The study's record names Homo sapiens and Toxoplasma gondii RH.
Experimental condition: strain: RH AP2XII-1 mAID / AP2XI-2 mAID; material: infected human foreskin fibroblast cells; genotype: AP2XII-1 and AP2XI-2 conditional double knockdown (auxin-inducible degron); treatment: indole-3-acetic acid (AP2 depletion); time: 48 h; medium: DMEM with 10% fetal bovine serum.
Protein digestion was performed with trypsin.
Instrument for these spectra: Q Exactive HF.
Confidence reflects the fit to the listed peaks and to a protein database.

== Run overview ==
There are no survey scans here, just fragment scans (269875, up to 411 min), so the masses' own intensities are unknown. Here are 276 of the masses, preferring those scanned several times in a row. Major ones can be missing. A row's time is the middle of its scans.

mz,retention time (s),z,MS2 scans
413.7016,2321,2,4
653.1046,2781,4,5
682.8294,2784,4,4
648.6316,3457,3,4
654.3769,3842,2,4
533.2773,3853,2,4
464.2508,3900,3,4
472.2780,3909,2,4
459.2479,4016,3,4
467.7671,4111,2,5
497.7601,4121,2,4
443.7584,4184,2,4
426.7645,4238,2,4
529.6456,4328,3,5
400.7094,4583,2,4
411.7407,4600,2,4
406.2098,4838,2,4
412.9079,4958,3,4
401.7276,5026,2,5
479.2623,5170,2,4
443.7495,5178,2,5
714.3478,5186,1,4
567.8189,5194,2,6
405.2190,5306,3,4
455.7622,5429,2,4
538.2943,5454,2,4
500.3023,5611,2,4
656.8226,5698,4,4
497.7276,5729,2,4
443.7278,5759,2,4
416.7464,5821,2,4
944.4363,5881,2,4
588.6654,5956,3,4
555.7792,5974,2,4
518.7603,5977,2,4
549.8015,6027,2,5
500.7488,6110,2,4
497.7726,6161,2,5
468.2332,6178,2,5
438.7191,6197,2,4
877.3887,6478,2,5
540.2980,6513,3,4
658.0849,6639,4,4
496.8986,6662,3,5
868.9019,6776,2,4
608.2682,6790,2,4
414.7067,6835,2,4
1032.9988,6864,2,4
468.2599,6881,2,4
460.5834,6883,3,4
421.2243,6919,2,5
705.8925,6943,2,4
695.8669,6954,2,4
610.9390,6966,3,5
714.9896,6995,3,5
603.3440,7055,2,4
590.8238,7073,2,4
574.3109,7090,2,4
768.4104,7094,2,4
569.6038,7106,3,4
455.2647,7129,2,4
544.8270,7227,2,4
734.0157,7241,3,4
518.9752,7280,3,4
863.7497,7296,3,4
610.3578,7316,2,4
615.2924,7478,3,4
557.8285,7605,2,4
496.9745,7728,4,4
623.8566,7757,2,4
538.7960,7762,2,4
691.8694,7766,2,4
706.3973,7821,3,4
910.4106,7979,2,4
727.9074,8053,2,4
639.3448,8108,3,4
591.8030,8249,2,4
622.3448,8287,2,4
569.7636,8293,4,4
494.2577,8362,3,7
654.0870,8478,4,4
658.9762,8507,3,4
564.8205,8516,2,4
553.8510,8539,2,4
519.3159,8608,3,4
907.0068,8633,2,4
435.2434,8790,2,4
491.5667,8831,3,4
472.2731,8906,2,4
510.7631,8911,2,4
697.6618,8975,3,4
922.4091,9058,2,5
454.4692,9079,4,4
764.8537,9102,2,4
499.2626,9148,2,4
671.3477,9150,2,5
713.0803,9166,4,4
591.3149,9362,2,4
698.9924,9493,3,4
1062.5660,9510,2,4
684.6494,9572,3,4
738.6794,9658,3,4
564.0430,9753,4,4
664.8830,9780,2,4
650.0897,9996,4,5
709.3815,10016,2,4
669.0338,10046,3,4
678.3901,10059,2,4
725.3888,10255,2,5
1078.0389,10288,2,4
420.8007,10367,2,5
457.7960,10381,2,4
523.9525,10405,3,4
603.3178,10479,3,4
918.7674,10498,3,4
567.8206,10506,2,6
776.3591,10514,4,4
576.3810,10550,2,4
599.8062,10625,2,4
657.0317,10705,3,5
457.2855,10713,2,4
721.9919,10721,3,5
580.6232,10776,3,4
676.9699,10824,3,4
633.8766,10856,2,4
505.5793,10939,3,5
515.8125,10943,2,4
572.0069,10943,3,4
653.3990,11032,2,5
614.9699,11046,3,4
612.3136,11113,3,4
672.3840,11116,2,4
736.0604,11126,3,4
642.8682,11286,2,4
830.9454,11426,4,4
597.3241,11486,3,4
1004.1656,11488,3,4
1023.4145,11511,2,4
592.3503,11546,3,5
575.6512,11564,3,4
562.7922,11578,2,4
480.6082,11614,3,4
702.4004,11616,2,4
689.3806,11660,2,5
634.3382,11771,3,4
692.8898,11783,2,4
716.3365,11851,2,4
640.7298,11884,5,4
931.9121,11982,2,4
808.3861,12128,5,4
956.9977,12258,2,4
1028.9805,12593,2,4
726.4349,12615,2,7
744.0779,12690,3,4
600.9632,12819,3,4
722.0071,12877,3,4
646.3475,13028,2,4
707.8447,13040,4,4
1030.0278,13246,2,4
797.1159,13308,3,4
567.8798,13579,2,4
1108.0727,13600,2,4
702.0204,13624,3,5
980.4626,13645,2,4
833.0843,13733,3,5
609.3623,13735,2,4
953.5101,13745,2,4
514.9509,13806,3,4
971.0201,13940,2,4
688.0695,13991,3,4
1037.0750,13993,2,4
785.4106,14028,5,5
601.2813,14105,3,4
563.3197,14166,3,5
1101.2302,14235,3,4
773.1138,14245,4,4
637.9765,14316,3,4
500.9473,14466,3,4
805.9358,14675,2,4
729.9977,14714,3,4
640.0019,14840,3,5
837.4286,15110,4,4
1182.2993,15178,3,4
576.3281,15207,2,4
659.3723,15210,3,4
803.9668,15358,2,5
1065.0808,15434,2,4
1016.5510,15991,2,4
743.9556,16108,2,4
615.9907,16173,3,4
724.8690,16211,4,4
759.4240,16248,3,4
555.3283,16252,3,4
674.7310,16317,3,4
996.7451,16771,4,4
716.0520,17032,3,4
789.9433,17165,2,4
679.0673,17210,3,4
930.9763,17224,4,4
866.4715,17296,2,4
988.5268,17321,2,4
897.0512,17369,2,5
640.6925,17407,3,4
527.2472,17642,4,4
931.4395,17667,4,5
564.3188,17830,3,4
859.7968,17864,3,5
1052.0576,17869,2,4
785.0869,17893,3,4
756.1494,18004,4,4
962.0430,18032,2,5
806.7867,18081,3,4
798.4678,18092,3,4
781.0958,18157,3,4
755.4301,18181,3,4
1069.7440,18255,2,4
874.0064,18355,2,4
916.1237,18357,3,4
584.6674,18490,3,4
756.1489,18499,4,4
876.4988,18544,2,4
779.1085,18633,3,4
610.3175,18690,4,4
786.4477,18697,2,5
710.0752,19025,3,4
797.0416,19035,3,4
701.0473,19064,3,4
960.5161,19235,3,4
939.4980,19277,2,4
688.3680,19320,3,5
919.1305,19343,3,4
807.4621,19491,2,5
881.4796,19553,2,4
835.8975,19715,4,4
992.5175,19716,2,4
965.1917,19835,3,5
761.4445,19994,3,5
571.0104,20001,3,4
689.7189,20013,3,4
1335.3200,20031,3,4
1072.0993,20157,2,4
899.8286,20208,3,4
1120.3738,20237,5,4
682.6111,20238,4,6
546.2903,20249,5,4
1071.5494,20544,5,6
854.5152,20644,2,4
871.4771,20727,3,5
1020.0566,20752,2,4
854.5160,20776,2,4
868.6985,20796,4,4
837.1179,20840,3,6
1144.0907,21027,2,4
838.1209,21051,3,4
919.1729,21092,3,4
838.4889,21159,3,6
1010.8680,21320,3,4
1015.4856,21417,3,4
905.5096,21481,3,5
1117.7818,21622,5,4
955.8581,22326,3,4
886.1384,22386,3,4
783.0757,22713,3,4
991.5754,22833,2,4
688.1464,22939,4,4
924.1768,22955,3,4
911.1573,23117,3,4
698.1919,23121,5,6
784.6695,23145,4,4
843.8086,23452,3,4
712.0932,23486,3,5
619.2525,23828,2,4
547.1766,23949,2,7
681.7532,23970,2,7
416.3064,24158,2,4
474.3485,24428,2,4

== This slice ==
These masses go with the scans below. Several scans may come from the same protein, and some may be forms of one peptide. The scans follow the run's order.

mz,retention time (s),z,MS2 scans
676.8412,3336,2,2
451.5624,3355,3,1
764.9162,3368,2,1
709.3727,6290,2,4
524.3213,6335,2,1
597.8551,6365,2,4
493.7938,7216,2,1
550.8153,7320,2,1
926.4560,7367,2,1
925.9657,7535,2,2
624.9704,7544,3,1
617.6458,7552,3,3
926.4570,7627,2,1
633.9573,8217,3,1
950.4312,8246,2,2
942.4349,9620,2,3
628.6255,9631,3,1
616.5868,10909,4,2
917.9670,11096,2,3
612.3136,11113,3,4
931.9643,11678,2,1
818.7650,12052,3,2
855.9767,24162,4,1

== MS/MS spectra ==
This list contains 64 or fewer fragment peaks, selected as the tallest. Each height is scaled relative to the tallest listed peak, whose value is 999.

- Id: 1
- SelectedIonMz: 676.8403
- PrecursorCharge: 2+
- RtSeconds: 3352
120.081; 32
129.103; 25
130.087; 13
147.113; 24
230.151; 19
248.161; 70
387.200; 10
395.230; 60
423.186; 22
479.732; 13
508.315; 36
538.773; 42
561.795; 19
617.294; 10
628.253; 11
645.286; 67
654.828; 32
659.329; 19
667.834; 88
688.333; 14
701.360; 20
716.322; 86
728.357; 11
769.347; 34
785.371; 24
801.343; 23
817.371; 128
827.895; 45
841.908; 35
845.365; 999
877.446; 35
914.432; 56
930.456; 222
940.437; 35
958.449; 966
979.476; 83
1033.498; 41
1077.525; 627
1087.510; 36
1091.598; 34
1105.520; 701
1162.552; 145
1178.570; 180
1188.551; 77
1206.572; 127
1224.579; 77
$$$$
Fragment assignments:
| m/z | ion |
|---|---|
| 147.113 | y1 +K |
| 248.161 | y2 +T |
| 395.230 | y3 +F |
| 508.315 | y4 +L |
| 561.795 | y9^2 |
| 387.200 | b3 +TER |
| 645.286 | b5 +EE |
| 716.322 | b6 +A |
| 845.365 | b7 +E |
| 423.186 | b7^2 |
| 958.449 | b8 +L |
| 479.732 | b8^2 |
| 1105.520 | b9 +F |
| 1206.572 | b10 +T |
| 129.103 | y1-H2O |
| 130.087 | y1-NH3 |
| 230.151 | y2-H2O |
| 628.253 | b5-NH3 |
| 940.437 | b8-H2O |
| 1087.510 | b9-H2O |
| 1188.551 | b10-H2O |
| 617.294 | a5 |
| 688.333 | a6 |
| 817.371 | a7 |
| 930.456 | a8 |
| 1077.525 | a9 |
| 1178.570 | a10 |
| 667.834 | parent-H2O^2 |
| 120.081 | imm(F) |
Best match: TEREEAELFTK
Estimated confidence: near certain, 99%
From: Pyrophosphate--fructose 6-phosphate 1-phosphotransferase (BN1205_067980, B9Q857, Toxoplasma gondii)

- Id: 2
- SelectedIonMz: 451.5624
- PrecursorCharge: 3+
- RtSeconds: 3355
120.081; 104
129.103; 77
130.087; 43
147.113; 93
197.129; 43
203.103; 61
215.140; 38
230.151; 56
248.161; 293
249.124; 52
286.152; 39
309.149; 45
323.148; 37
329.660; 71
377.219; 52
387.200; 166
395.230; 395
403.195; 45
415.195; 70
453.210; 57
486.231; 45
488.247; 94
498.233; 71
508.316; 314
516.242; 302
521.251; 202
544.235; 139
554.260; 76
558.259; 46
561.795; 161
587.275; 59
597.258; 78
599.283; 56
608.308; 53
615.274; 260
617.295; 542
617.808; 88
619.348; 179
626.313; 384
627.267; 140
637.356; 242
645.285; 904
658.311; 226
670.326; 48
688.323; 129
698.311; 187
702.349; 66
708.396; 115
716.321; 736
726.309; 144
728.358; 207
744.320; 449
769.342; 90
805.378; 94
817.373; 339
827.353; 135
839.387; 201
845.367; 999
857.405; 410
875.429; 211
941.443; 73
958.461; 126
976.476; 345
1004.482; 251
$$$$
Same neutral mass as scan 1, in a different charge state and at about the same time. Shared peaks include scan 1's b5, b6, b7, y1, y2, y3, y4 and y9^2.
Fragment assignments:
| m/z | ion |
|---|---|
| 147.113 | y1 +K |
| 248.161 | y2 +T |
| 395.230 | y3 +F |
| 508.316 | y4 +L |
| 637.356 | y5 +E |
| 708.396 | y6 +A |
| 561.795 | y9^2 +REE |
| 626.313 | y10^2 +E |
| 387.200 | b3 +TER |
| 516.242 | b4 +E |
| 645.285 | b5 +E |
| 323.148 | b5^2 |
| 716.321 | b6 +A |
| 845.367 | b7 +E |
| 129.103 | y1-H2O |
| 130.087 | y1-NH3 |
| 230.151 | y2-H2O |
| 377.219 | y3-H2O |
| 619.348 | y5-H2O |
| 617.808 | y10-NH3^2 |
| 498.233 | b4-H2O |
| 698.311 | b6-H2O |
| 827.353 | b7-H2O |
| 203.103 | a2 |
| 488.247 | a4 |
| 617.295 | a5 |
| 688.323 | a6 |
| 817.373 | a7 |
| 249.124 | internal-FT |
| 286.152 | internal-ER |
| 415.195 | internal-ERE |
| 486.231 | internal-REEA |
| 544.235 | internal-EREE |
| 120.081 | imm(F) |
Best match: TEREEAELFTK
Estimated confidence: near certain, 99%
From: Pyrophosphate--fructose 6-phosphate 1-phosphotransferase (BN1205_067980, B9Q857, Toxoplasma gondii)

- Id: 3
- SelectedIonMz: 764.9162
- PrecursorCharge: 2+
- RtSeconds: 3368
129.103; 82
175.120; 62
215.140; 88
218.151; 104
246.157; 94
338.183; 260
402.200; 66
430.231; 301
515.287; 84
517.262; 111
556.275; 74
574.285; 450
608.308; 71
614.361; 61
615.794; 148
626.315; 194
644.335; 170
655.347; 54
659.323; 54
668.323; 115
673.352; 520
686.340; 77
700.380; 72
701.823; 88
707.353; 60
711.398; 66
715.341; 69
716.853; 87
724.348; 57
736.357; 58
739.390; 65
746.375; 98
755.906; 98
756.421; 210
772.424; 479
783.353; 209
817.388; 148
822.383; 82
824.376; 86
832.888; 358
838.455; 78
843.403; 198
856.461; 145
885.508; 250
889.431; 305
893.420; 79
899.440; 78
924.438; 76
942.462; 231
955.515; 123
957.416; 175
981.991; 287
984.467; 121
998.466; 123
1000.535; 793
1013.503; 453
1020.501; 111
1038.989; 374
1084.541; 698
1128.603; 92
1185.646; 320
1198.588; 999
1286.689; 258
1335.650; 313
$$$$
Fragment assignments:
| m/z | ion |
|---|---|
| 218.151 | y2 +AK |
| 430.231 | y4 +PD |
| 517.262 | y5 +S |
| 574.285 | y6 +G |
| 673.352 | y7 +V |
| 772.424 | y8 +V |
| 885.508 | y9 +I |
| 1000.535 | y10 +D |
| 1185.646 | y12 +GK |
| 1286.689 | y13 +T |
| 129.103 | y1-H2O |
| 556.275 | y6-H2O |
| 655.347 | y7-H2O |
| 626.315 | b6-H2O |
| 215.140 | a2 |
| 755.906 | parent-H2O^2 |
| 402.200 | internal-TGKD |
Best match: ELTGKDIVVGSPDAK
Estimated confidence: near certain, 99%
From: Pyrophosphate--fructose 6-phosphate 1-phosphotransferase (BN1205_067980, B9Q857, Toxoplasma gondii)

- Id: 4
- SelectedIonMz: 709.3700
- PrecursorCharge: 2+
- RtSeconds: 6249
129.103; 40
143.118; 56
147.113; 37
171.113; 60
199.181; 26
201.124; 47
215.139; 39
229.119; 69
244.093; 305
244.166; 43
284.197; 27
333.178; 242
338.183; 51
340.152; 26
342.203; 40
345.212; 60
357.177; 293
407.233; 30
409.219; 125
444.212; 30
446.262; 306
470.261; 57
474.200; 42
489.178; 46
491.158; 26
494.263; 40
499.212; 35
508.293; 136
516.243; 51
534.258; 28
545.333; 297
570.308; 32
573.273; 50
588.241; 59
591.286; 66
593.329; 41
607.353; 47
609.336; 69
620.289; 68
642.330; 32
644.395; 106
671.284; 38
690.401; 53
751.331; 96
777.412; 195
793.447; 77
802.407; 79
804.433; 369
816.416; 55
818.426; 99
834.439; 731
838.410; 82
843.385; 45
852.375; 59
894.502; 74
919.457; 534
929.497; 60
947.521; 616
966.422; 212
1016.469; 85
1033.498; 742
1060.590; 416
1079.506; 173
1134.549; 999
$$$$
Fragment assignments:
| m/z | ion |
|---|---|
| 147.113 | y1 +K |
| 333.178 | y3 +GE |
| 446.262 | y4 +I |
| 545.333 | y5 +V |
| 644.395 | y6 +V |
| 804.433 | y7 +C(cam) |
| 919.457 | y8 +D |
| 1033.498 | y9 +N |
| 1134.549 | y10 +T |
| 171.113 | b2 +GL |
| 284.197 | b3 +L |
| 129.103 | y1-H2O |
| 1016.469 | y9-NH3 |
| 143.118 | a2 |
| 215.139 | internal-LT |
| 444.212 | internal-LTND |
| 474.200 | internal-DC(cam)VV |
| 489.178 | internal-NDC(cam)V |
| 491.158 | internal-TNDC(cam) |
Best match: GLLTNDC(cam)VVIGEK
Estimated confidence: very likely, 90%
From: Pyrophosphate--fructose 6-phosphate 1-phosphotransferase (BN1205_067980, B9Q857, Toxoplasma gondii)

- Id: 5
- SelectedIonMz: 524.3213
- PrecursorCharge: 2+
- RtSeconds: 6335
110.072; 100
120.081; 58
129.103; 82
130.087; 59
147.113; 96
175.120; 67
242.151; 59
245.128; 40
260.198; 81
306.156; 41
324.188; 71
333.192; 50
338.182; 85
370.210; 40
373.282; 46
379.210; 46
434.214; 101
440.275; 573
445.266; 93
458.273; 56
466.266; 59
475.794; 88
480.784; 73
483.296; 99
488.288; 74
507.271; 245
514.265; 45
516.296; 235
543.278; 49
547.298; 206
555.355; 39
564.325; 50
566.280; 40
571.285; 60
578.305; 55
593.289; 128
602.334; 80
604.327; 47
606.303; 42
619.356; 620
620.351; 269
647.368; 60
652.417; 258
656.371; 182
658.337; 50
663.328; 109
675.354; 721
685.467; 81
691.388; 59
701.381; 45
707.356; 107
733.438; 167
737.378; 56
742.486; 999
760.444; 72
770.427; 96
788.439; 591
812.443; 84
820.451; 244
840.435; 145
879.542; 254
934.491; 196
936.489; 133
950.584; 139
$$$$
Fragment assignments:
| m/z | ion |
|---|---|
| 147.113 | y1 +K |
| 260.198 | y2 +L |
| 373.282 | y3 +L |
| 685.467 | y6 +ALQ |
| 742.486 | y7 +G |
| 879.542 | y8 +H |
| 440.275 | y8^2 |
| 950.584 | y9 +A |
| 475.794 | y9^2 |
| 306.156 | b3 +PAH |
| 434.214 | b5 +GA |
| 547.298 | b6 +L |
| 675.354 | b7 +Q |
| 338.182 | b7^2 |
| 788.439 | b8 +L |
| 129.103 | y1-H2O |
| 130.087 | y1-NH3 |
| 658.337 | b7-NH3 |
| 770.427 | b8-H2O |
| 647.368 | a7 |
| 760.444 | a8 |
| 242.151 | internal-LQ |
| 370.210 | internal-GALQ |
| 379.210 | internal-HGAL |
| 110.072 | imm(H) |
Best match: PAHGALQLLK
Estimated confidence: near certain, 99%
From: Pyrophosphate--fructose 6-phosphate 1-phosphotransferase (BN1205_067980, B9Q857, Toxoplasma gondii)

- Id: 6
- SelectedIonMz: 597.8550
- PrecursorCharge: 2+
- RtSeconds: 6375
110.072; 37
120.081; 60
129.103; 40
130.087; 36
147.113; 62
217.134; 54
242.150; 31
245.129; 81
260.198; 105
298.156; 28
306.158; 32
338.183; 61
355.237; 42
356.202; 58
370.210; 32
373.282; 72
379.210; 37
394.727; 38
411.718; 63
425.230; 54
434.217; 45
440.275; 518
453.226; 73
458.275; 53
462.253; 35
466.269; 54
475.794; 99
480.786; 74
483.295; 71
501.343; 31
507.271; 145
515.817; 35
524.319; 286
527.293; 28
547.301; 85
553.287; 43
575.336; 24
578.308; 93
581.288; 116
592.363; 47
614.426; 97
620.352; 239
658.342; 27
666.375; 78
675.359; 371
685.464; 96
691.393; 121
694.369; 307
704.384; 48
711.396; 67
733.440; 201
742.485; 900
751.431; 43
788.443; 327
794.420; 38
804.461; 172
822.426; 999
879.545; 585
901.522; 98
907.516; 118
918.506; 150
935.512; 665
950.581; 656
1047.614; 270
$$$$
Against scan 5, the neutral mass is about 147.07 Da heavier. Recurring here: scan 5's y2, y3, y6, y7, y8, y8^2, y9 and y9^2. Shifted by that mass, divided by the ion's charge: that scan's b3 to 453.226 (b4 here), b5 to 581.288 (b6 here), b6 to 694.369 (b7 here), b7 to 822.426 (b8 here), b7^2 to 411.718 (b8^2 here).
Fragment assignments:
| m/z | ion |
|---|---|
| 147.113 | y1 +K |
| 260.198 | y2 +L |
| 373.282 | y3 +L |
| 501.343 | y4 +Q |
| 614.426 | y5 +L |
| 685.464 | y6 +A |
| 742.485 | y7 +G |
| 879.545 | y8 +H |
| 440.275 | y8^2 |
| 950.581 | y9 +A |
| 475.794 | y9^2 |
| 524.319 | y10^2 +P |
| 245.129 | b2 +FP |
| 453.226 | b4 +AH |
| 581.288 | b6 +GA |
| 694.369 | b7 +L |
| 822.426 | b8 +Q |
| 411.718 | b8^2 |
| 935.512 | b9 +L |
| 129.103 | y1-H2O |
| 130.087 | y1-NH3 |
| 298.156 | b3-H2O |
| 217.134 | a2 |
| 425.230 | a4 |
| 553.287 | a6 |
| 666.375 | a7 |
| 907.516 | a9 |
| 242.150 | internal-LQ |
| 306.158 | internal-PAH |
| 355.237 | internal-LQL |
| 370.210 | internal-GALQ |
| 379.210 | internal-HGAL |
| 434.217 | internal-PAHGA |
| 547.301 | internal-PAHGAL |
| 110.072 | imm(H) |
| 120.081 | imm(F) |
Best match: FPAHGALQLLK
Estimated confidence: near certain, 99%
From: Pyrophosphate--fructose 6-phosphate 1-phosphotransferase (BN1205_067980, B9Q857, Toxoplasma gondii)

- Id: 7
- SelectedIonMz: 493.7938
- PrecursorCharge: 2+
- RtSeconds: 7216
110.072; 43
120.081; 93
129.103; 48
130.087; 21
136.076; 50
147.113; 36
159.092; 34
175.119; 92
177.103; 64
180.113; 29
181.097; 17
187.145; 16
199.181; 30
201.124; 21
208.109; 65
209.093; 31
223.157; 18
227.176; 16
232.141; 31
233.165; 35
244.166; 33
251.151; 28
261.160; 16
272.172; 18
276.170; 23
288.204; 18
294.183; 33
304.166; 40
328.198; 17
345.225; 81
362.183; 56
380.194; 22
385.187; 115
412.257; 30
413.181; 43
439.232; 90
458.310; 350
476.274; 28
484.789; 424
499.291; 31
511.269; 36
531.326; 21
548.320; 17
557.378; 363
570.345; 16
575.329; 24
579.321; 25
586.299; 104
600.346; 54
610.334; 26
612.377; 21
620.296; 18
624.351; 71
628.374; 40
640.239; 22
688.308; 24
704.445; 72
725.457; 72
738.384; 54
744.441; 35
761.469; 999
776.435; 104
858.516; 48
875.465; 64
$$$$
Fragment assignments:
| m/z | ion |
|---|---|
| 175.119 | y1 +R |
| 232.141 | y2 +G |
| 345.225 | y3 +L |
| 458.310 | y4 +L |
| 557.378 | y5 +V |
| 704.445 | y6 +F |
| 761.469 | y7 +G |
| 858.516 | y8 +P |
| 328.198 | y3-NH3 |
| 744.441 | y7-NH3 |
| 208.109 | b2-H2O |
| 209.093 | b2-NH3 |
| 413.181 | b4-NH3 |
| 511.269 | b5-H2O |
| 624.351 | b6-H2O |
| 484.789 | parent-H2O^2 |
| 199.181 | internal-LL-CO |
| 227.176 | internal-LL |
| 304.166 | internal-GFV |
| 120.081 | imm(F) |
Best match: QPGFVLLGR
Estimated confidence: near certain, 99%
From: Pyrophosphate--fructose 6-phosphate 1-phosphotransferase (BN1205_067980, B9Q857, Toxoplasma gondii)

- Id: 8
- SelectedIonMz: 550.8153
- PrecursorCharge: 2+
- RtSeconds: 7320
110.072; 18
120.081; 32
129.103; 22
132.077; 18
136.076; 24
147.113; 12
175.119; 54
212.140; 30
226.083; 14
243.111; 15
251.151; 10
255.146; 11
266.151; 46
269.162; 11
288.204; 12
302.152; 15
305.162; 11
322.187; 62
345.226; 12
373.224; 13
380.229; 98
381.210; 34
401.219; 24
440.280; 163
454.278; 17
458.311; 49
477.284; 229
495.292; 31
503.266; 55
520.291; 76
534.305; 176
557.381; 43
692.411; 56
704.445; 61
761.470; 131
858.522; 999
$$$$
Relative to scan 7, this peptide measures about 114.04 Da heavier. Shared peaks include that scan's y1, y3, y4, y5, y6, y7 and y8.
Fragment assignments:
| m/z | ion |
|---|---|
| 175.119 | y1 +R |
| 345.226 | y3 +LG |
| 458.311 | y4 +L |
| 557.381 | y5 +V |
| 704.445 | y6 +F |
| 761.470 | y7 +G |
| 858.522 | y8 +P |
| 243.111 | b2 +NQ |
| 226.083 | b2-NH3 |
| 302.152 | internal-PGF |
| 401.219 | internal-PGFV |
| 120.081 | imm(F) |
Best match: NQPGFVLLGR
Estimated confidence: near certain, 99%
From: Pyrophosphate--fructose 6-phosphate 1-phosphotransferase (BN1205_067980, B9Q857, Toxoplasma gondii)

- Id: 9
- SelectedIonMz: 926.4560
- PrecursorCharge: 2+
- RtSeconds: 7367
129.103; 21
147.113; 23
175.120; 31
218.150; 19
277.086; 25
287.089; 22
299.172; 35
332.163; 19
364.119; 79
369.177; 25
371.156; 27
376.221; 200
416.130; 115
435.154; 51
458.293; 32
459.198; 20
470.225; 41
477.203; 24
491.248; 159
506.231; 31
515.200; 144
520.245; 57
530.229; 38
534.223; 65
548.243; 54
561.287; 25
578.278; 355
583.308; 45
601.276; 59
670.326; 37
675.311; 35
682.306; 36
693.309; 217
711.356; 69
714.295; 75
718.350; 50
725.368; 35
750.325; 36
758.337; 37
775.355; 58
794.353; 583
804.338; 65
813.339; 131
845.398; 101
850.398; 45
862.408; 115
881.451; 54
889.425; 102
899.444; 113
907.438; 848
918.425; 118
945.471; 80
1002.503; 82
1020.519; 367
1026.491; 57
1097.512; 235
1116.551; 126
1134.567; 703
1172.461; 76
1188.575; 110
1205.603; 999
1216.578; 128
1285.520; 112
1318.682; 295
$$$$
Fragment assignments:
| m/z | ion |
|---|---|
| 147.113 | y1 +K |
| 218.150 | y2 +A |
| 376.221 | y4 +SA |
| 491.248 | y5 +N(deam) |
| 578.278 | y6 +S |
| 693.309 | y7 +D |
| 794.353 | y8 +T |
| 907.438 | y9 +L |
| 1020.519 | y10 +L |
| 1134.567 | y11 +N |
| 1205.603 | y12 +A |
| 1318.682 | y13 +I |
| 534.223 | b5 |
| 718.350 | b7 +IA |
| 945.471 | b9 +NL |
| 129.103 | y1-H2O |
| 889.425 | y9-H2O |
| 1002.503 | y10-H2O |
| 1116.551 | y11-H2O |
| 1188.575 | y12-NH3 |
| 369.177 | b4-H2O |
| 470.225 | b5-CH4SO |
| 583.308 | b6-CH4SO |
| 506.231 | a5 |
| 277.086 | internal-EM(ox) |
| 299.172 | internal-IAN |
| 332.163 | internal-M(ox)IA |
| 364.119 | internal-SEM(ox) |
| 435.154 | internal-ASEM(ox) |
| 477.203 | internal-SEM(ox)I |
Best match: VASEM(ox)IANLLTDSN(deam)SAAK
Estimated confidence: near certain, 99%
From: Pyrophosphate--fructose 6-phosphate 1-phosphotransferase (BN1205_067980, B9Q857, Toxoplasma gondii)

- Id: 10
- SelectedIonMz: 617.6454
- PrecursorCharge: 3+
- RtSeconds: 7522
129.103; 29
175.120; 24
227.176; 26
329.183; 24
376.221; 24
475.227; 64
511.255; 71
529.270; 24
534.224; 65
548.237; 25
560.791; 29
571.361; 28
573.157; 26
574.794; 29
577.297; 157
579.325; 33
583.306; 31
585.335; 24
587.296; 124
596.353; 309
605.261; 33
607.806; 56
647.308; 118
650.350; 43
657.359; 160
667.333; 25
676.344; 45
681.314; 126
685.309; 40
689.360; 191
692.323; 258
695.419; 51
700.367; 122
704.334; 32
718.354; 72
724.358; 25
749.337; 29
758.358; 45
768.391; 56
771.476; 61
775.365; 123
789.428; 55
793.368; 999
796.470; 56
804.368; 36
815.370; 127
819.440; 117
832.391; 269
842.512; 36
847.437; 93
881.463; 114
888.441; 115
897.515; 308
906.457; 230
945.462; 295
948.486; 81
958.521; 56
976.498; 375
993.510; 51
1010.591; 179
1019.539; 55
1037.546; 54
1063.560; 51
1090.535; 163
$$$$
Relative to scan 9, the neutral mass is about 0.98 Da lighter. Shared peaks include that scan's b5, b7, b9 and y4. Moved by the same mass: scan 9's y6 to 577.297, y7 to 692.323, y8 to 793.368, y9 to 906.457, y10 to 1019.539.
Fragment assignments:
| m/z | ion |
|---|---|
| 376.221 | y4 |
| 577.297 | y6 +SN |
| 692.323 | y7 +D |
| 793.368 | y8 +T |
| 906.457 | y9 +L |
| 1019.539 | y10 +L |
| 534.224 | b5 |
| 647.308 | b6 +I |
| 718.354 | b7 +A |
| 832.391 | b8 +N |
| 945.462 | b9 +L |
| 129.103 | y1-H2O |
| 775.365 | y8-H2O |
| 888.441 | y9-H2O |
| 650.350 | y13-H2O^2 |
| 724.358 | y14-NH3^2 |
| 583.306 | b6-CH4SO |
| 768.391 | b8-CH4SO |
| 815.370 | b8-NH3 |
| 227.176 | internal-LL |
Best match: VASEM(ox)IANLLTDSNSAAK
Estimated confidence: near certain, 99%
From: Pyrophosphate--fructose 6-phosphate 1-phosphotransferase (BN1205_067980, B9Q857, Toxoplasma gondii)

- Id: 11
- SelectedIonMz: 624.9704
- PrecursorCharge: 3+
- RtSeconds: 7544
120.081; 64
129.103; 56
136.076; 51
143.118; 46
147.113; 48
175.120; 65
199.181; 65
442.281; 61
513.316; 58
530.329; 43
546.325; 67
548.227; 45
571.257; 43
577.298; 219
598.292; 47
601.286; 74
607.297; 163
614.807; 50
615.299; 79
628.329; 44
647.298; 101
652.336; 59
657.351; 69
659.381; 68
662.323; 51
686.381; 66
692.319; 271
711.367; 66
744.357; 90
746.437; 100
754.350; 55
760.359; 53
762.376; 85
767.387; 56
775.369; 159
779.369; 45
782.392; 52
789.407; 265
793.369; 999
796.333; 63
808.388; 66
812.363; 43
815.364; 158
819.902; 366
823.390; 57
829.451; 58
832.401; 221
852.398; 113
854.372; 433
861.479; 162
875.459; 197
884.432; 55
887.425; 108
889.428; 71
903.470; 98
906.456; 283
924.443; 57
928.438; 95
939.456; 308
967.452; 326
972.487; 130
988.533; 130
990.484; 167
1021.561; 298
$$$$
Fragment assignments:
| m/z | ion |
|---|---|
| 147.113 | y1 +K |
| 577.298 | y6 |
| 692.319 | y7 +D |
| 793.369 | y8 +T |
| 906.456 | y9 +L |
| 808.388 | y15^2 |
| 887.425 | y17^2 +AS |
| 854.372 | b8 |
| 967.452 | b9 +L |
| 129.103 | y1-H2O |
| 775.369 | y8-H2O |
| 889.428 | y9-NH3 |
| 143.118 | a2 |
| 939.456 | a9 |
Best match: VASEM(ox)IANLLTDSNSAAK with a sodium ion in place of a proton (+21.982 Da); the site is not settled
Estimated confidence: toss-up, 40%
From: Pyrophosphate--fructose 6-phosphate 1-phosphotransferase (BN1205_067980, B9Q857, Toxoplasma gondii), if the peptide is right

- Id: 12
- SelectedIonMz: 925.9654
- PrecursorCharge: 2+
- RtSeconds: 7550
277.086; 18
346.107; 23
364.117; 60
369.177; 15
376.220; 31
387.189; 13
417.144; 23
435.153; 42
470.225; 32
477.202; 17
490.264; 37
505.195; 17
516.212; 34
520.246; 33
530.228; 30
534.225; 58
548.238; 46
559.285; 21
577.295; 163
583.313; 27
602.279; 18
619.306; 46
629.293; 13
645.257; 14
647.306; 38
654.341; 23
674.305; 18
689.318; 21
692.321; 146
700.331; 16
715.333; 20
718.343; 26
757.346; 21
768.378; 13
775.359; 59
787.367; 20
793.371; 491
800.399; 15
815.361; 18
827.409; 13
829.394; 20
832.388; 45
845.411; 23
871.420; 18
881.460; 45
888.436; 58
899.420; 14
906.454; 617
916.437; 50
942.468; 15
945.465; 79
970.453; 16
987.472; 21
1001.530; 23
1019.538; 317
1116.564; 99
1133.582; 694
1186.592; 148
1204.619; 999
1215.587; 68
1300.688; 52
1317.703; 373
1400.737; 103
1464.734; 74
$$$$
Same neutral mass as scan 10, at another charge and at about the same time. Recurring here: scan 10's b8, b9, y4, y6, y7, y8, y9 and y10.
Fragment assignments:
| m/z | ion |
|---|---|
| 376.220 | y4 |
| 490.264 | y5 +N |
| 577.295 | y6 +S |
| 692.321 | y7 +D |
| 793.371 | y8 +T |
| 906.454 | y9 +L |
| 1019.538 | y10 +L |
| 1133.582 | y11 +N |
| 1204.619 | y12 +A |
| 1317.703 | y13 +I |
| 1464.734 | y14 +M(ox) |
| 387.189 | b4 |
| 534.225 | b5 +M(ox) |
| 647.306 | b6 +I |
| 718.343 | b7 +A |
| 832.388 | b8 +N |
| 945.465 | b9 +L |
| 559.285 | y6-H2O |
| 674.305 | y7-H2O |
| 775.359 | y8-H2O |
| 888.436 | y9-H2O |
| 1001.530 | y10-H2O |
| 1116.564 | y11-NH3 |
| 1300.688 | y13-NH3 |
| 1400.737 | y14-CH4SO |
| 369.177 | b4-H2O |
| 470.225 | b5-CH4SO |
| 516.212 | b5-H2O |
| 583.313 | b6-CH4SO |
| 629.293 | b6-H2O |
| 700.331 | b7-H2O |
| 815.361 | b8-NH3 |
| 277.086 | internal-EM(ox) |
| 346.107 | internal-SEM(ox)-H2O |
| 364.117 | internal-SEM(ox) |
| 435.153 | internal-ASEM(ox) |
| 477.202 | internal-SEM(ox)I |
Best match: VASEM(ox)IANLLTDSNSAAK
Estimated confidence: near certain, 99%
From: Pyrophosphate--fructose 6-phosphate 1-phosphotransferase (BN1205_067980, B9Q857, Toxoplasma gondii)

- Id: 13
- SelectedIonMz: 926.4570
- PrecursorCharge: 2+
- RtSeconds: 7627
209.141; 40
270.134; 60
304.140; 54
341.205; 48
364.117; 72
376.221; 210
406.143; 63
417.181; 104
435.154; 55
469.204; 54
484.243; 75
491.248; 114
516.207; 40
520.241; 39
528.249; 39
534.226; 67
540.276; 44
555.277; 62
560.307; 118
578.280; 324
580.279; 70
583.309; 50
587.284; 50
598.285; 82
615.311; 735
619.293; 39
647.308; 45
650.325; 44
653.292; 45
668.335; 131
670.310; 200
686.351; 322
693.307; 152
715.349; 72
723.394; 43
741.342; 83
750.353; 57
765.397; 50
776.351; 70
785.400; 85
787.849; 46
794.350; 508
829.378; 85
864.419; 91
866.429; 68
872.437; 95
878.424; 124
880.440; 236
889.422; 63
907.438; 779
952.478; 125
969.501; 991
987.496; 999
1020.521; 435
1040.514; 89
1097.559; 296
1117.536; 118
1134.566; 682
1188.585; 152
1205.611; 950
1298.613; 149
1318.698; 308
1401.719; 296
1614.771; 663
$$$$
The same precursor as scan 9, but 4 min later. Shared peaks include that scan's y6, y7, y8, y9, y10, y11, y12 and y13.
Fragment assignments:
| m/z | ion |
|---|---|
| 376.221 | y4 |
| 491.248 | y5 +N(deam) |
| 578.280 | y6 +S |
| 693.307 | y7 +D |
| 794.350 | y8 +T |
| 907.438 | y9 +L |
| 1020.521 | y10 +L |
| 1134.566 | y11 +N |
| 1205.611 | y12 +A |
| 1318.698 | y13 +I |
| 534.226 | b5 |
| 647.308 | b6 +I |
| 776.351 | y8-H2O |
| 889.422 | y9-H2O |
| 1117.536 | y11-NH3 |
| 1188.585 | y12-NH3 |
| 1401.719 | y14-CH4SO |
| 516.207 | b5-H2O |
| 583.309 | b6-CH4SO |
| 364.117 | internal-SEM(ox) |
| 435.154 | internal-ASEM(ox) |
Best match: VASEM(ox)IANLLTDSN(deam)SAAK
Estimated confidence: near certain, 99%
From: Pyrophosphate--fructose 6-phosphate 1-phosphotransferase (BN1205_067980, B9Q857, Toxoplasma gondii)

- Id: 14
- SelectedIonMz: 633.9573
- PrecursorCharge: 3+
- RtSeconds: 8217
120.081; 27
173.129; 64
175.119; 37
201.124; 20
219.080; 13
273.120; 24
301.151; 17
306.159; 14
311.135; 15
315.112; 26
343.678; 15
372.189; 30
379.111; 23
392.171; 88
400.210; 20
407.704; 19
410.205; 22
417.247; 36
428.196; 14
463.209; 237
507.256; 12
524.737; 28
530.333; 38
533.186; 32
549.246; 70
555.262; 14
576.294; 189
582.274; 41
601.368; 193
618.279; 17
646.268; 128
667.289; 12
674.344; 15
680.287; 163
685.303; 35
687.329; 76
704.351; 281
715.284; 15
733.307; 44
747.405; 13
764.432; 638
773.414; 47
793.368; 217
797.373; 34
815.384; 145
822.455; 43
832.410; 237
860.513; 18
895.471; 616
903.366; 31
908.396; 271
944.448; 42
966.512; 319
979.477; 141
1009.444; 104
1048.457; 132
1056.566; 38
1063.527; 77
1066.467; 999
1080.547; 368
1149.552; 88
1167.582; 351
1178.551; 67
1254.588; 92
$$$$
Fragment assignments:
| m/z | ion |
|---|---|
| 175.119 | y1 +R |
| 392.171 | y3 +GC(cam) |
| 463.209 | y4 +A |
| 576.294 | y5 +L |
| 704.351 | y6 +Q |
| 832.410 | y7 +Q |
| 979.477 | y8 +F |
| 1254.588 | y11 +SST |
| 219.080 | b2 +AM(ox) |
| 379.111 | b3 +C(cam) |
| 533.186 | b5 +PG |
| 646.268 | b6 +I |
| 733.307 | b7 +S |
| 687.329 | y6-NH3 |
| 815.384 | y7-NH3 |
| 1149.552 | y10-H2O |
| 315.112 | b3-CH4SO |
| 582.274 | b6-CH4SO |
| 715.284 | b7-H2O |
| 903.366 | b9-H2O |
| 618.279 | a6 |
| 428.196 | internal-C(cam)PGI |
| 120.081 | imm(F) |
Best match: AM(ox)C(cam)PGISSTFQQLAGC(cam)R
Estimated confidence: near certain, 99%
From: Pyrophosphate--fructose 6-phosphate 1-phosphotransferase (BN1205_067980, B9Q857, Toxoplasma gondii)
Probably co-isolated: SLGTDLMNEMR, charge 2, m/z 633.80; its peaks: b2 201.124, y2 306.159, y4 549.246, y5 680.287, y6 793.368, y7 908.396, y8 1009.444, y9 1066.467

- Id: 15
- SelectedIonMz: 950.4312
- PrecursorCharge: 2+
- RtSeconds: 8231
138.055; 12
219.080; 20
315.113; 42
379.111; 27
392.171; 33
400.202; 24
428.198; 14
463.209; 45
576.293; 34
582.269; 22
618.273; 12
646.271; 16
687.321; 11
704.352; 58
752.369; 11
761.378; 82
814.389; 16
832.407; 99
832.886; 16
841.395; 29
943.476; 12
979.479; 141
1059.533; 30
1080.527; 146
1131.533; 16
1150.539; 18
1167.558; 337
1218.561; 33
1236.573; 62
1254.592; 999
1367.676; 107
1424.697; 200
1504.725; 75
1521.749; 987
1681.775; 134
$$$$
Same neutral mass as scan 14, at another charge and at about the same time. Recurring here: scan 14's b6, y3, y4, y5, y6, y7, y8 and y11.
Fragment assignments:
| m/z | ion |
|---|---|
| 392.171 | y3 +GC(cam)R |
| 463.209 | y4 +A |
| 576.293 | y5 +L |
| 704.352 | y6 +Q |
| 832.407 | y7 +Q |
| 979.479 | y8 +F |
| 1080.527 | y9 +T |
| 1167.558 | y10 +S |
| 1254.592 | y11 +S |
| 1367.676 | y12 +I |
| 1424.697 | y13 +G |
| 1521.749 | y14 +P |
| 761.378 | y14^2 |
| 1681.775 | y15 +C(cam) |
| 841.395 | y15^2 |
| 219.080 | b2 +AM(ox) |
| 379.111 | b3 +C(cam) |
| 646.271 | b6 +PGI |
| 687.321 | y6-NH3 |
| 1150.539 | y10-NH3 |
| 1236.573 | y11-H2O |
| 1504.725 | y14-NH3 |
| 752.369 | y14-H2O^2 |
| 832.886 | y15-NH3^2 |
| 315.113 | b3-CH4SO |
| 582.269 | b6-CH4SO |
| 618.273 | a6 |
| 428.198 | internal-C(cam)PGI |
Best match: AM(ox)C(cam)PGISSTFQQLAGC(cam)R
Estimated confidence: near certain, 99%
From: Pyrophosphate--fructose 6-phosphate 1-phosphotransferase (BN1205_067980, B9Q857, Toxoplasma gondii)

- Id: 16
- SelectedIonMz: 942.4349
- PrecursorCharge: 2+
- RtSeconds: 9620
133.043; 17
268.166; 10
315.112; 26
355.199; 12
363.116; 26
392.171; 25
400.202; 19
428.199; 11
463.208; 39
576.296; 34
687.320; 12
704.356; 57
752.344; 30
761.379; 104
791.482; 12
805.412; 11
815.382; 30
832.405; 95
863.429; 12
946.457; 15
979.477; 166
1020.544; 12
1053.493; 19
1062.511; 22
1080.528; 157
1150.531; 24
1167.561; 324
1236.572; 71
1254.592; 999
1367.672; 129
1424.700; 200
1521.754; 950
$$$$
Against scan 15, the neutral mass is about 15.99 Da lighter. Shared peaks include scan 15's y8, y9, y10, y11, y12, y13, y14 and y14^2. Moved by the same mass: scan 15's b3 to 363.116.
Fragment assignments:
| m/z | ion |
|---|---|
| 392.171 | y3 +GC(cam)R |
| 463.208 | y4 +A |
| 576.296 | y5 +L |
| 704.356 | y6 +Q |
| 832.405 | y7 +Q |
| 979.477 | y8 +F |
| 1080.528 | y9 +T |
| 1167.561 | y10 +S |
| 1254.592 | y11 +S |
| 1367.672 | y12 +I |
| 1424.700 | y13 +G |
| 1521.754 | y14 +P |
| 761.379 | y14^2 |
| 363.116 | b3 +AMC(cam) |
| 687.320 | y6-NH3 |
| 815.382 | y7-NH3 |
| 1062.511 | y9-H2O |
| 1150.531 | y10-NH3 |
| 1236.572 | y11-H2O |
| 268.166 | internal-PGI |
| 315.112 | internal-C(cam)PG |
| 355.199 | internal-PGIS |
| 428.199 | internal-C(cam)PGI |
| 133.043 | imm(C(cam)) |
Best match: AMC(cam)PGISSTFQQLAGC(cam)R
Estimated confidence: near certain, 99%
From: Pyrophosphate--fructose 6-phosphate 1-phosphotransferase (BN1205_067980, B9Q857, Toxoplasma gondii)

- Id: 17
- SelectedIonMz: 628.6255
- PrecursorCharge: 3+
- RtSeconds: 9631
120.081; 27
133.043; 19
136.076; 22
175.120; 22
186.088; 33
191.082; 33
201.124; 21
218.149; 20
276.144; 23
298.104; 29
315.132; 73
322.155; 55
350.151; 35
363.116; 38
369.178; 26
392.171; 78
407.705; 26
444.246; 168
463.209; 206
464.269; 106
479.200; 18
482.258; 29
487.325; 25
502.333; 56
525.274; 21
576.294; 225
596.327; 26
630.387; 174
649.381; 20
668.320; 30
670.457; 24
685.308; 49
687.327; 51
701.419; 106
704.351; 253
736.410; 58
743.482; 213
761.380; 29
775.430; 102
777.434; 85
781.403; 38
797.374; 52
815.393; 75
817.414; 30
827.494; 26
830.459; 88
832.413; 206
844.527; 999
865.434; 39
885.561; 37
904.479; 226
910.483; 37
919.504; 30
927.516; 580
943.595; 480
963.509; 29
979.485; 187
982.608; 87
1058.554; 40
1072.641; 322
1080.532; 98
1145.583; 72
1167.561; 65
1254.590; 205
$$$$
The same neutral mass as scan 16, in a different charge state and at about the same time. The peaks in common include scan 16's y5, y6, y7, y8, y9, y10, y11 and y14^2.
Fragment assignments:
| m/z | ion |
|---|---|
| 175.120 | y1 +R |
| 392.171 | y3 +GC(cam) |
| 463.209 | y4 +A |
| 576.294 | y5 +L |
| 704.351 | y6 +Q |
| 832.413 | y7 +Q |
| 979.485 | y8 +F |
| 1080.532 | y9 +T |
| 1167.561 | y10 +S |
| 1254.590 | y11 +S |
| 761.380 | y14^2 +PGI |
| 363.116 | b3 +AMC(cam) |
| 687.327 | y6-NH3 |
| 815.393 | y7-NH3 |
| 120.081 | imm(F) |
| 133.043 | imm(C(cam)) |
Best match: AMC(cam)PGISSTFQQLAGC(cam)R
Estimated confidence: near certain, 99%
From: Pyrophosphate--fructose 6-phosphate 1-phosphotransferase (BN1205_067980, B9Q857, Toxoplasma gondii)
Probably co-isolated: ANEVTLQTLLR, charge 2, m/z 629.36; its peaks: b2 186.088, b3 315.132, y4 502.333, y6 743.482, y7 844.527, y8 943.595, y9 1072.641

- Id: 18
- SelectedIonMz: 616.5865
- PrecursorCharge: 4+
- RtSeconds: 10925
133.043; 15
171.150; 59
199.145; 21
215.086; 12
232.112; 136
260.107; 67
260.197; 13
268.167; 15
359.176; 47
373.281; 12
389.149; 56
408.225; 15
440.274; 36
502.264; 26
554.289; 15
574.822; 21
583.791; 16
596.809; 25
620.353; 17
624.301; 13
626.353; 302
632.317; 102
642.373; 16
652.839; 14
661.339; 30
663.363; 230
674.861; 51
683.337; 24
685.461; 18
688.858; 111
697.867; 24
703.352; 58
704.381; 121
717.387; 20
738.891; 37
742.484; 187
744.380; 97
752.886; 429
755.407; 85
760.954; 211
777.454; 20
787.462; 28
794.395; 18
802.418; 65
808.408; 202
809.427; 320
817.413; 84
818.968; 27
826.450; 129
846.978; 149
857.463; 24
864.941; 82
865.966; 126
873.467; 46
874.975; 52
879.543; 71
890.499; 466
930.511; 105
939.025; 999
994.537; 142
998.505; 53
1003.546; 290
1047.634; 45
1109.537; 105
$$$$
Relative to scan 6, this peptide measures about 1268.62 Da heavier. Shared peaks include scan 6's y2, y3, y6, y7, y8 and y8^2.
Fragment assignments:
| m/z | ion |
|---|---|
| 260.197 | y2 +LK |
| 373.281 | y3 +L |
| 685.461 | y6 +ALQ |
| 742.484 | y7 +G |
| 879.543 | y8 +H |
| 440.274 | y8^2 |
| 1047.634 | y10 +PA |
| 760.954 | y14^2 |
| 846.978 | y16^2 +GD |
| 890.499 | y17^2 +S |
| 939.025 | y18^2 +P |
| 626.353 | y18^3 |
| 1003.546 | y19^2 +E |
| 199.145 | b2 +VV |
| 359.176 | b3 +C(cam) |
| 930.511 | y18-NH3^2 |
| 994.537 | y19-H2O^2 |
| 171.150 | a2 |
| 232.112 | internal-VC(cam)-CO |
| 260.107 | internal-VC(cam) |
| 389.149 | internal-C(cam)VE |
| 133.043 | imm(C(cam)) |
Best match: VVC(cam)VEPSGDLGRFPAHGALQLLK
Estimated confidence: near certain, 99%
From: Pyrophosphate--fructose 6-phosphate 1-phosphotransferase (BN1205_067980, B9Q857, Toxoplasma gondii)

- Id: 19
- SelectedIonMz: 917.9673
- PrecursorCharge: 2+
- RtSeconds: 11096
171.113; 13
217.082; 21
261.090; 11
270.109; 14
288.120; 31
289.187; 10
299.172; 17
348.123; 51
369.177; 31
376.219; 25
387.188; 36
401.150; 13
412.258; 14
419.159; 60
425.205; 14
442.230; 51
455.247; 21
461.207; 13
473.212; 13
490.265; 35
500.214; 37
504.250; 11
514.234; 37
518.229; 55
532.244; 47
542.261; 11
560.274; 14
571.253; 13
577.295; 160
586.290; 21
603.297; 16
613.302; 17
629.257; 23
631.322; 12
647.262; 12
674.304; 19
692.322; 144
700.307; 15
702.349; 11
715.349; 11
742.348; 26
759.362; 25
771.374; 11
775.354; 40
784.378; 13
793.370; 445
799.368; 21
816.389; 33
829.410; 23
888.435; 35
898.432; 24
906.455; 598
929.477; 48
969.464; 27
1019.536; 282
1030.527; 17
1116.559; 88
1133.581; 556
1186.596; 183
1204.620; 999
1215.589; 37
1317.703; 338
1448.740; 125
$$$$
Relative to scan 10, this peptide measures about 15.99 Da lighter. Shared peaks include scan 10's y4, y6, y7, y8, y9 and y10. Shifted by that mass: scan 10's b5 to 518.229, b7 to 702.349, b8 to 816.389, b9 to 929.477.
Fragment assignments:
| m/z | ion |
|---|---|
| 289.187 | y3 +AAK |
| 376.219 | y4 +S |
| 490.265 | y5 +N |
| 577.295 | y6 +S |
| 692.322 | y7 +D |
| 793.370 | y8 +T |
| 906.455 | y9 +L |
| 1019.536 | y10 +L |
| 1133.581 | y11 +N |
| 1204.620 | y12 +A |
| 1317.703 | y13 +I |
| 1448.740 | y14 +M |
| 171.113 | b2 +VA |
| 387.188 | b4 +SE |
| 518.229 | b5 +M |
| 702.349 | b7 +IA |
| 816.389 | b8 +N |
| 929.477 | b9 +L |
| 560.274 | y6-NH3 |
| 775.354 | y8-H2O |
| 888.435 | y9-H2O |
| 1116.559 | y11-NH3 |
| 369.177 | b4-H2O |
| 500.214 | b5-H2O |
| 613.302 | b6-H2O |
| 799.368 | b8-NH3 |
| 217.082 | internal-SE |
| 261.090 | internal-EM |
| 270.109 | internal-ASE-H2O |
| 288.120 | internal-ASE |
| 299.172 | internal-IAN |
| 348.123 | internal-SEM |
| 412.258 | internal-IANL |
| 419.159 | internal-ASEM |
| 461.207 | internal-SEMI |
Best match: VASEMIANLLTDSNSAAK
Estimated confidence: near certain, 99%
From: Pyrophosphate--fructose 6-phosphate 1-phosphotransferase (BN1205_067980, B9Q857, Toxoplasma gondii)

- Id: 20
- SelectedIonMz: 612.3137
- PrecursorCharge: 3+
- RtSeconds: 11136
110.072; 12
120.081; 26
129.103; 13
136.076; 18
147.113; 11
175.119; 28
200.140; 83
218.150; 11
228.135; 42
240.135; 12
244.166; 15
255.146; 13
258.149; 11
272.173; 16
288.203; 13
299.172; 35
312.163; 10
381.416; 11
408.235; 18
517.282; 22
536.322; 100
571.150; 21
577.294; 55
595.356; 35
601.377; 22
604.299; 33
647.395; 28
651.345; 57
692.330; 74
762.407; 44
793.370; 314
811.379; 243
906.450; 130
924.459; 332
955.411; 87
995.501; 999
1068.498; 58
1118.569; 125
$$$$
The same neutral mass as scan 19, at another charge. Shared peaks include scan 19's y6, y7, y8 and y9.
Fragment assignments:
| m/z | ion |
|---|---|
| 147.113 | y1 +K |
| 218.150 | y2 +A |
| 577.294 | y6 |
| 692.330 | y7 +D |
| 793.370 | y8 +T |
| 906.450 | y9 +L |
| 258.149 | b3 +VAS |
| 129.103 | y1-H2O |
| 200.140 | y2-H2O |
| 240.135 | b3-H2O |
Best match: VASEMIANLLTDSNSAAK
Estimated confidence: very likely, 90%
From: Pyrophosphate--fructose 6-phosphate 1-phosphotransferase (BN1205_067980, B9Q857, Toxoplasma gondii)
Probably co-isolated: NIALC(cam)DFLTR, charge 2, m/z 611.82; its peaks: y1 175.119, b2 228.135, b3 299.172, y4 536.322, y5 651.345, y6 811.379, y7 924.459, y8 995.501

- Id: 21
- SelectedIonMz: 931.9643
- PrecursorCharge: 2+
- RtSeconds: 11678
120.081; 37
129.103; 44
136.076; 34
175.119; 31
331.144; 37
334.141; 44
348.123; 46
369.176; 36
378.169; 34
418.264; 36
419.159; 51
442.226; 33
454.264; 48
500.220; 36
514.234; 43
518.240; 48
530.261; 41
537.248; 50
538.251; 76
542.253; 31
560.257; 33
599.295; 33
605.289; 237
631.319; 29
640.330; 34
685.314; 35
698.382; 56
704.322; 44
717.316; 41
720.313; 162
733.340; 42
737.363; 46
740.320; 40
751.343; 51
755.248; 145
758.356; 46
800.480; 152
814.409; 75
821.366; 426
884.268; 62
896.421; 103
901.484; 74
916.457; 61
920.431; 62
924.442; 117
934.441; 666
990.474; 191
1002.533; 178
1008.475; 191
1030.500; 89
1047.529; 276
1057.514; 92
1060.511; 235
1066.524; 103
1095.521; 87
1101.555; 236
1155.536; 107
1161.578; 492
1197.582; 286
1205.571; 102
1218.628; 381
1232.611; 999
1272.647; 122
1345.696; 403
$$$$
Fragment assignments:
| m/z | ion |
|---|---|
| 605.289 | y6 |
| 720.313 | y7 +D |
| 821.366 | y8 +T |
| 934.441 | y9 +L |
| 1047.529 | y10 +L |
| 1161.578 | y11 +N |
| 1232.611 | y12 +A |
| 1345.696 | y13 +I |
| 631.319 | b6 |
| 129.103 | y1-H2O |
| 1030.500 | y10-NH3 |
| 369.176 | b4-H2O |
| 500.220 | b5-H2O |
| 348.123 | internal-SEM |
| 419.159 | internal-ASEM |
Best match: VASEMIANLLTDSNS(fo)AAK
Estimated confidence: long shot, 20%
Alternative assignments: VASEMIANLLTDS(fo)NSAAK, long shot, 20%
From: Pyrophosphate--fructose 6-phosphate 1-phosphotransferase (BN1205_067980, B9Q857, Toxoplasma gondii), if the peptide is right

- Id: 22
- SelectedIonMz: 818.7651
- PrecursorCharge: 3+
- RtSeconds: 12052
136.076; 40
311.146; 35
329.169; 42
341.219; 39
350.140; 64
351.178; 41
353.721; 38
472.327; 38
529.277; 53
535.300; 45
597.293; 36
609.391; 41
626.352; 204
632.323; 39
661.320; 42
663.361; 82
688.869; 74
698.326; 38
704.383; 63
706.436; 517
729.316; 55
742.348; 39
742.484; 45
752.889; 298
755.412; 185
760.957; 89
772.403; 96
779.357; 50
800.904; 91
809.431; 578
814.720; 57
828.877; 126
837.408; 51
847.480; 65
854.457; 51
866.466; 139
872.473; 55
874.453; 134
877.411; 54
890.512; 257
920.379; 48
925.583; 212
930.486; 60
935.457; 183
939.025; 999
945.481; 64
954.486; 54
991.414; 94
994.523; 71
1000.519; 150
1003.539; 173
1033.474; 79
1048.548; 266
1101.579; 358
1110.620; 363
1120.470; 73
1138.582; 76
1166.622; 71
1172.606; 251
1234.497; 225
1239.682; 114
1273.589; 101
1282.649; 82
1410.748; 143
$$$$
Fragment assignments:
| m/z | ion |
|---|---|
| 742.484 | y7 |
| 760.957 | y14^2 |
| 890.512 | y17^2 +SGD |
| 939.025 | y18^2 +P |
| 1003.539 | y19^2 +E |
| 350.140 | b3 +VVC(triox) |
Best match: VVC(triox)VEPSGDLGRFPAHGALQLLK
Estimated confidence: toss-up, 40%
From: Pyrophosphate--fructose 6-phosphate 1-phosphotransferase (BN1205_067980, B9Q857, Toxoplasma gondii), if the peptide is right

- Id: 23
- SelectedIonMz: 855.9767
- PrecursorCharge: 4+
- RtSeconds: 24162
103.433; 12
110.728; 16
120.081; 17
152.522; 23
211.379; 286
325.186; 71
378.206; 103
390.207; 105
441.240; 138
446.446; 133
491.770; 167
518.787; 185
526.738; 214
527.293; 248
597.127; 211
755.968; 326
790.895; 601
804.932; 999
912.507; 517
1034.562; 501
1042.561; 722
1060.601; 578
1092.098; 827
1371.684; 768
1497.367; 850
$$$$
Fragment assignments:
| m/z | ion |
|---|---|
| 390.207 | y3 +SQR |
| 912.507 | y18^2 |
| 1042.561 | y20^2 +M(ox)I |
| 1092.098 | y21^2 +V |
Best match: QAAATLQAAGVAALVM(ox)IGGTTLHAAVLSELLASQR selected as M+1
Estimated confidence: toss-up, 60%
From: Pyrophosphate--fructose 6-phosphate 1-phosphotransferase (BN1205_067980, B9Q857, Toxoplasma gondii), if the peptide is right

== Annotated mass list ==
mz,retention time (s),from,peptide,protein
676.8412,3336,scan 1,TEREEAELFTK,Pyrophosphate--fructose 6-phosphate 1-phosphotransferase (B9Q857)
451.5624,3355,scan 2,TEREEAELFTK,Pyrophosphate--fructose 6-phosphate 1-phosphotransferase (B9Q857)
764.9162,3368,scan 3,ELTGKDIVVGSPDAK,Pyrophosphate--fructose 6-phosphate 1-phosphotransferase (B9Q857)
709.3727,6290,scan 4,GLLTNDC(cam)VVIGEK,Pyrophosphate--fructose 6-phosphate 1-phosphotransferase (B9Q857)
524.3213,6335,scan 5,PAHGALQLLK,Pyrophosphate--fructose 6-phosphate 1-phosphotransferase (B9Q857)
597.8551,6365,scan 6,FPAHGALQLLK,Pyrophosphate--fructose 6-phosphate 1-phosphotransferase (B9Q857)
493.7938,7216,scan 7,QPGFVLLGR,Pyrophosphate--fructose 6-phosphate 1-phosphotransferase (B9Q857)
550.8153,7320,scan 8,NQPGFVLLGR,Pyrophosphate--fructose 6-phosphate 1-phosphotransferase (B9Q857)
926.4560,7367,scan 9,VASEM(ox)IANLLTDSN(deam)SAAK,Pyrophosphate--fructose 6-phosphate 1-phosphotransferase (B9Q857)
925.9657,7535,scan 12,VASEM(ox)IANLLTDSNSAAK,Pyrophosphate--fructose 6-phosphate 1-phosphotransferase (B9Q857)
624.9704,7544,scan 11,VASEM(ox)IANLLTDSNSAAK with a sodium ion in place of a proton (+21.982 Da) (unlocalised) (only a guess),"Pyrophosphate--fructose 6-phosphate 1-phosphotransferase (B9Q857), if the peptide is right"
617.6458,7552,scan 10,VASEM(ox)IANLLTDSNSAAK,Pyrophosphate--fructose 6-phosphate 1-phosphotransferase (B9Q857)
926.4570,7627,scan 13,VASEM(ox)IANLLTDSN(deam)SAAK,Pyrophosphate--fructose 6-phosphate 1-phosphotransferase (B9Q857)
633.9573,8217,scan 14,AM(ox)C(cam)PGISSTFQQLAGC(cam)R,Pyrophosphate--fructose 6-phosphate 1-phosphotransferase (B9Q857)
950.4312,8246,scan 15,AM(ox)C(cam)PGISSTFQQLAGC(cam)R,Pyrophosphate--fructose 6-phosphate 1-phosphotransferase (B9Q857)
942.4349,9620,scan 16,AMC(cam)PGISSTFQQLAGC(cam)R,Pyrophosphate--fructose 6-phosphate 1-phosphotransferase (B9Q857)
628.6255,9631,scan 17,AMC(cam)PGISSTFQQLAGC(cam)R,Pyrophosphate--fructose 6-phosphate 1-phosphotransferase (B9Q857)
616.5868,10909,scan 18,VVC(cam)VEPSGDLGRFPAHGALQLLK,Pyrophosphate--fructose 6-phosphate 1-phosphotransferase (B9Q857)
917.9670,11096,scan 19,VASEMIANLLTDSNSAAK,Pyrophosphate--fructose 6-phosphate 1-phosphotransferase (B9Q857)
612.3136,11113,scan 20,VASEMIANLLTDSNSAAK,Pyrophosphate--fructose 6-phosphate 1-phosphotransferase (B9Q857)
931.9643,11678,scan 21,VASEMIANLLTDSNS(fo)AAK (only a guess),"Pyrophosphate--fructose 6-phosphate 1-phosphotransferase (B9Q857), if the peptide is right"
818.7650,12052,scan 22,VVC(triox)VEPSGDLGRFPAHGALQLLK (only a guess),"Pyrophosphate--fructose 6-phosphate 1-phosphotransferase (B9Q857), if the peptide is right"
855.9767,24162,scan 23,QAAATLQAAGVAALVM(ox)IGGTTLHAAVLSELLASQR selected as M+1 (uncertain),"Pyrophosphate--fructose 6-phosphate 1-phosphotransferase (B9Q857), if the peptide is right"

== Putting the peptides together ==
- Scans 1, 2, 3, 4, 5, 6, 7, 8, 9, 10, 12, 13, 14, 15, 16, 17, 18, 19 and 20: 10 peptides of Pyrophosphate--fructose 6-phosphate 1-phosphotransferase (BN1205_067980, B9Q857, Toxoplasma gondii). These scans cover residues 715-727, 734-754, 798-852 and 862-879 of its 1225 residues. Scans 11, 21, 22 and 23 may belong here too.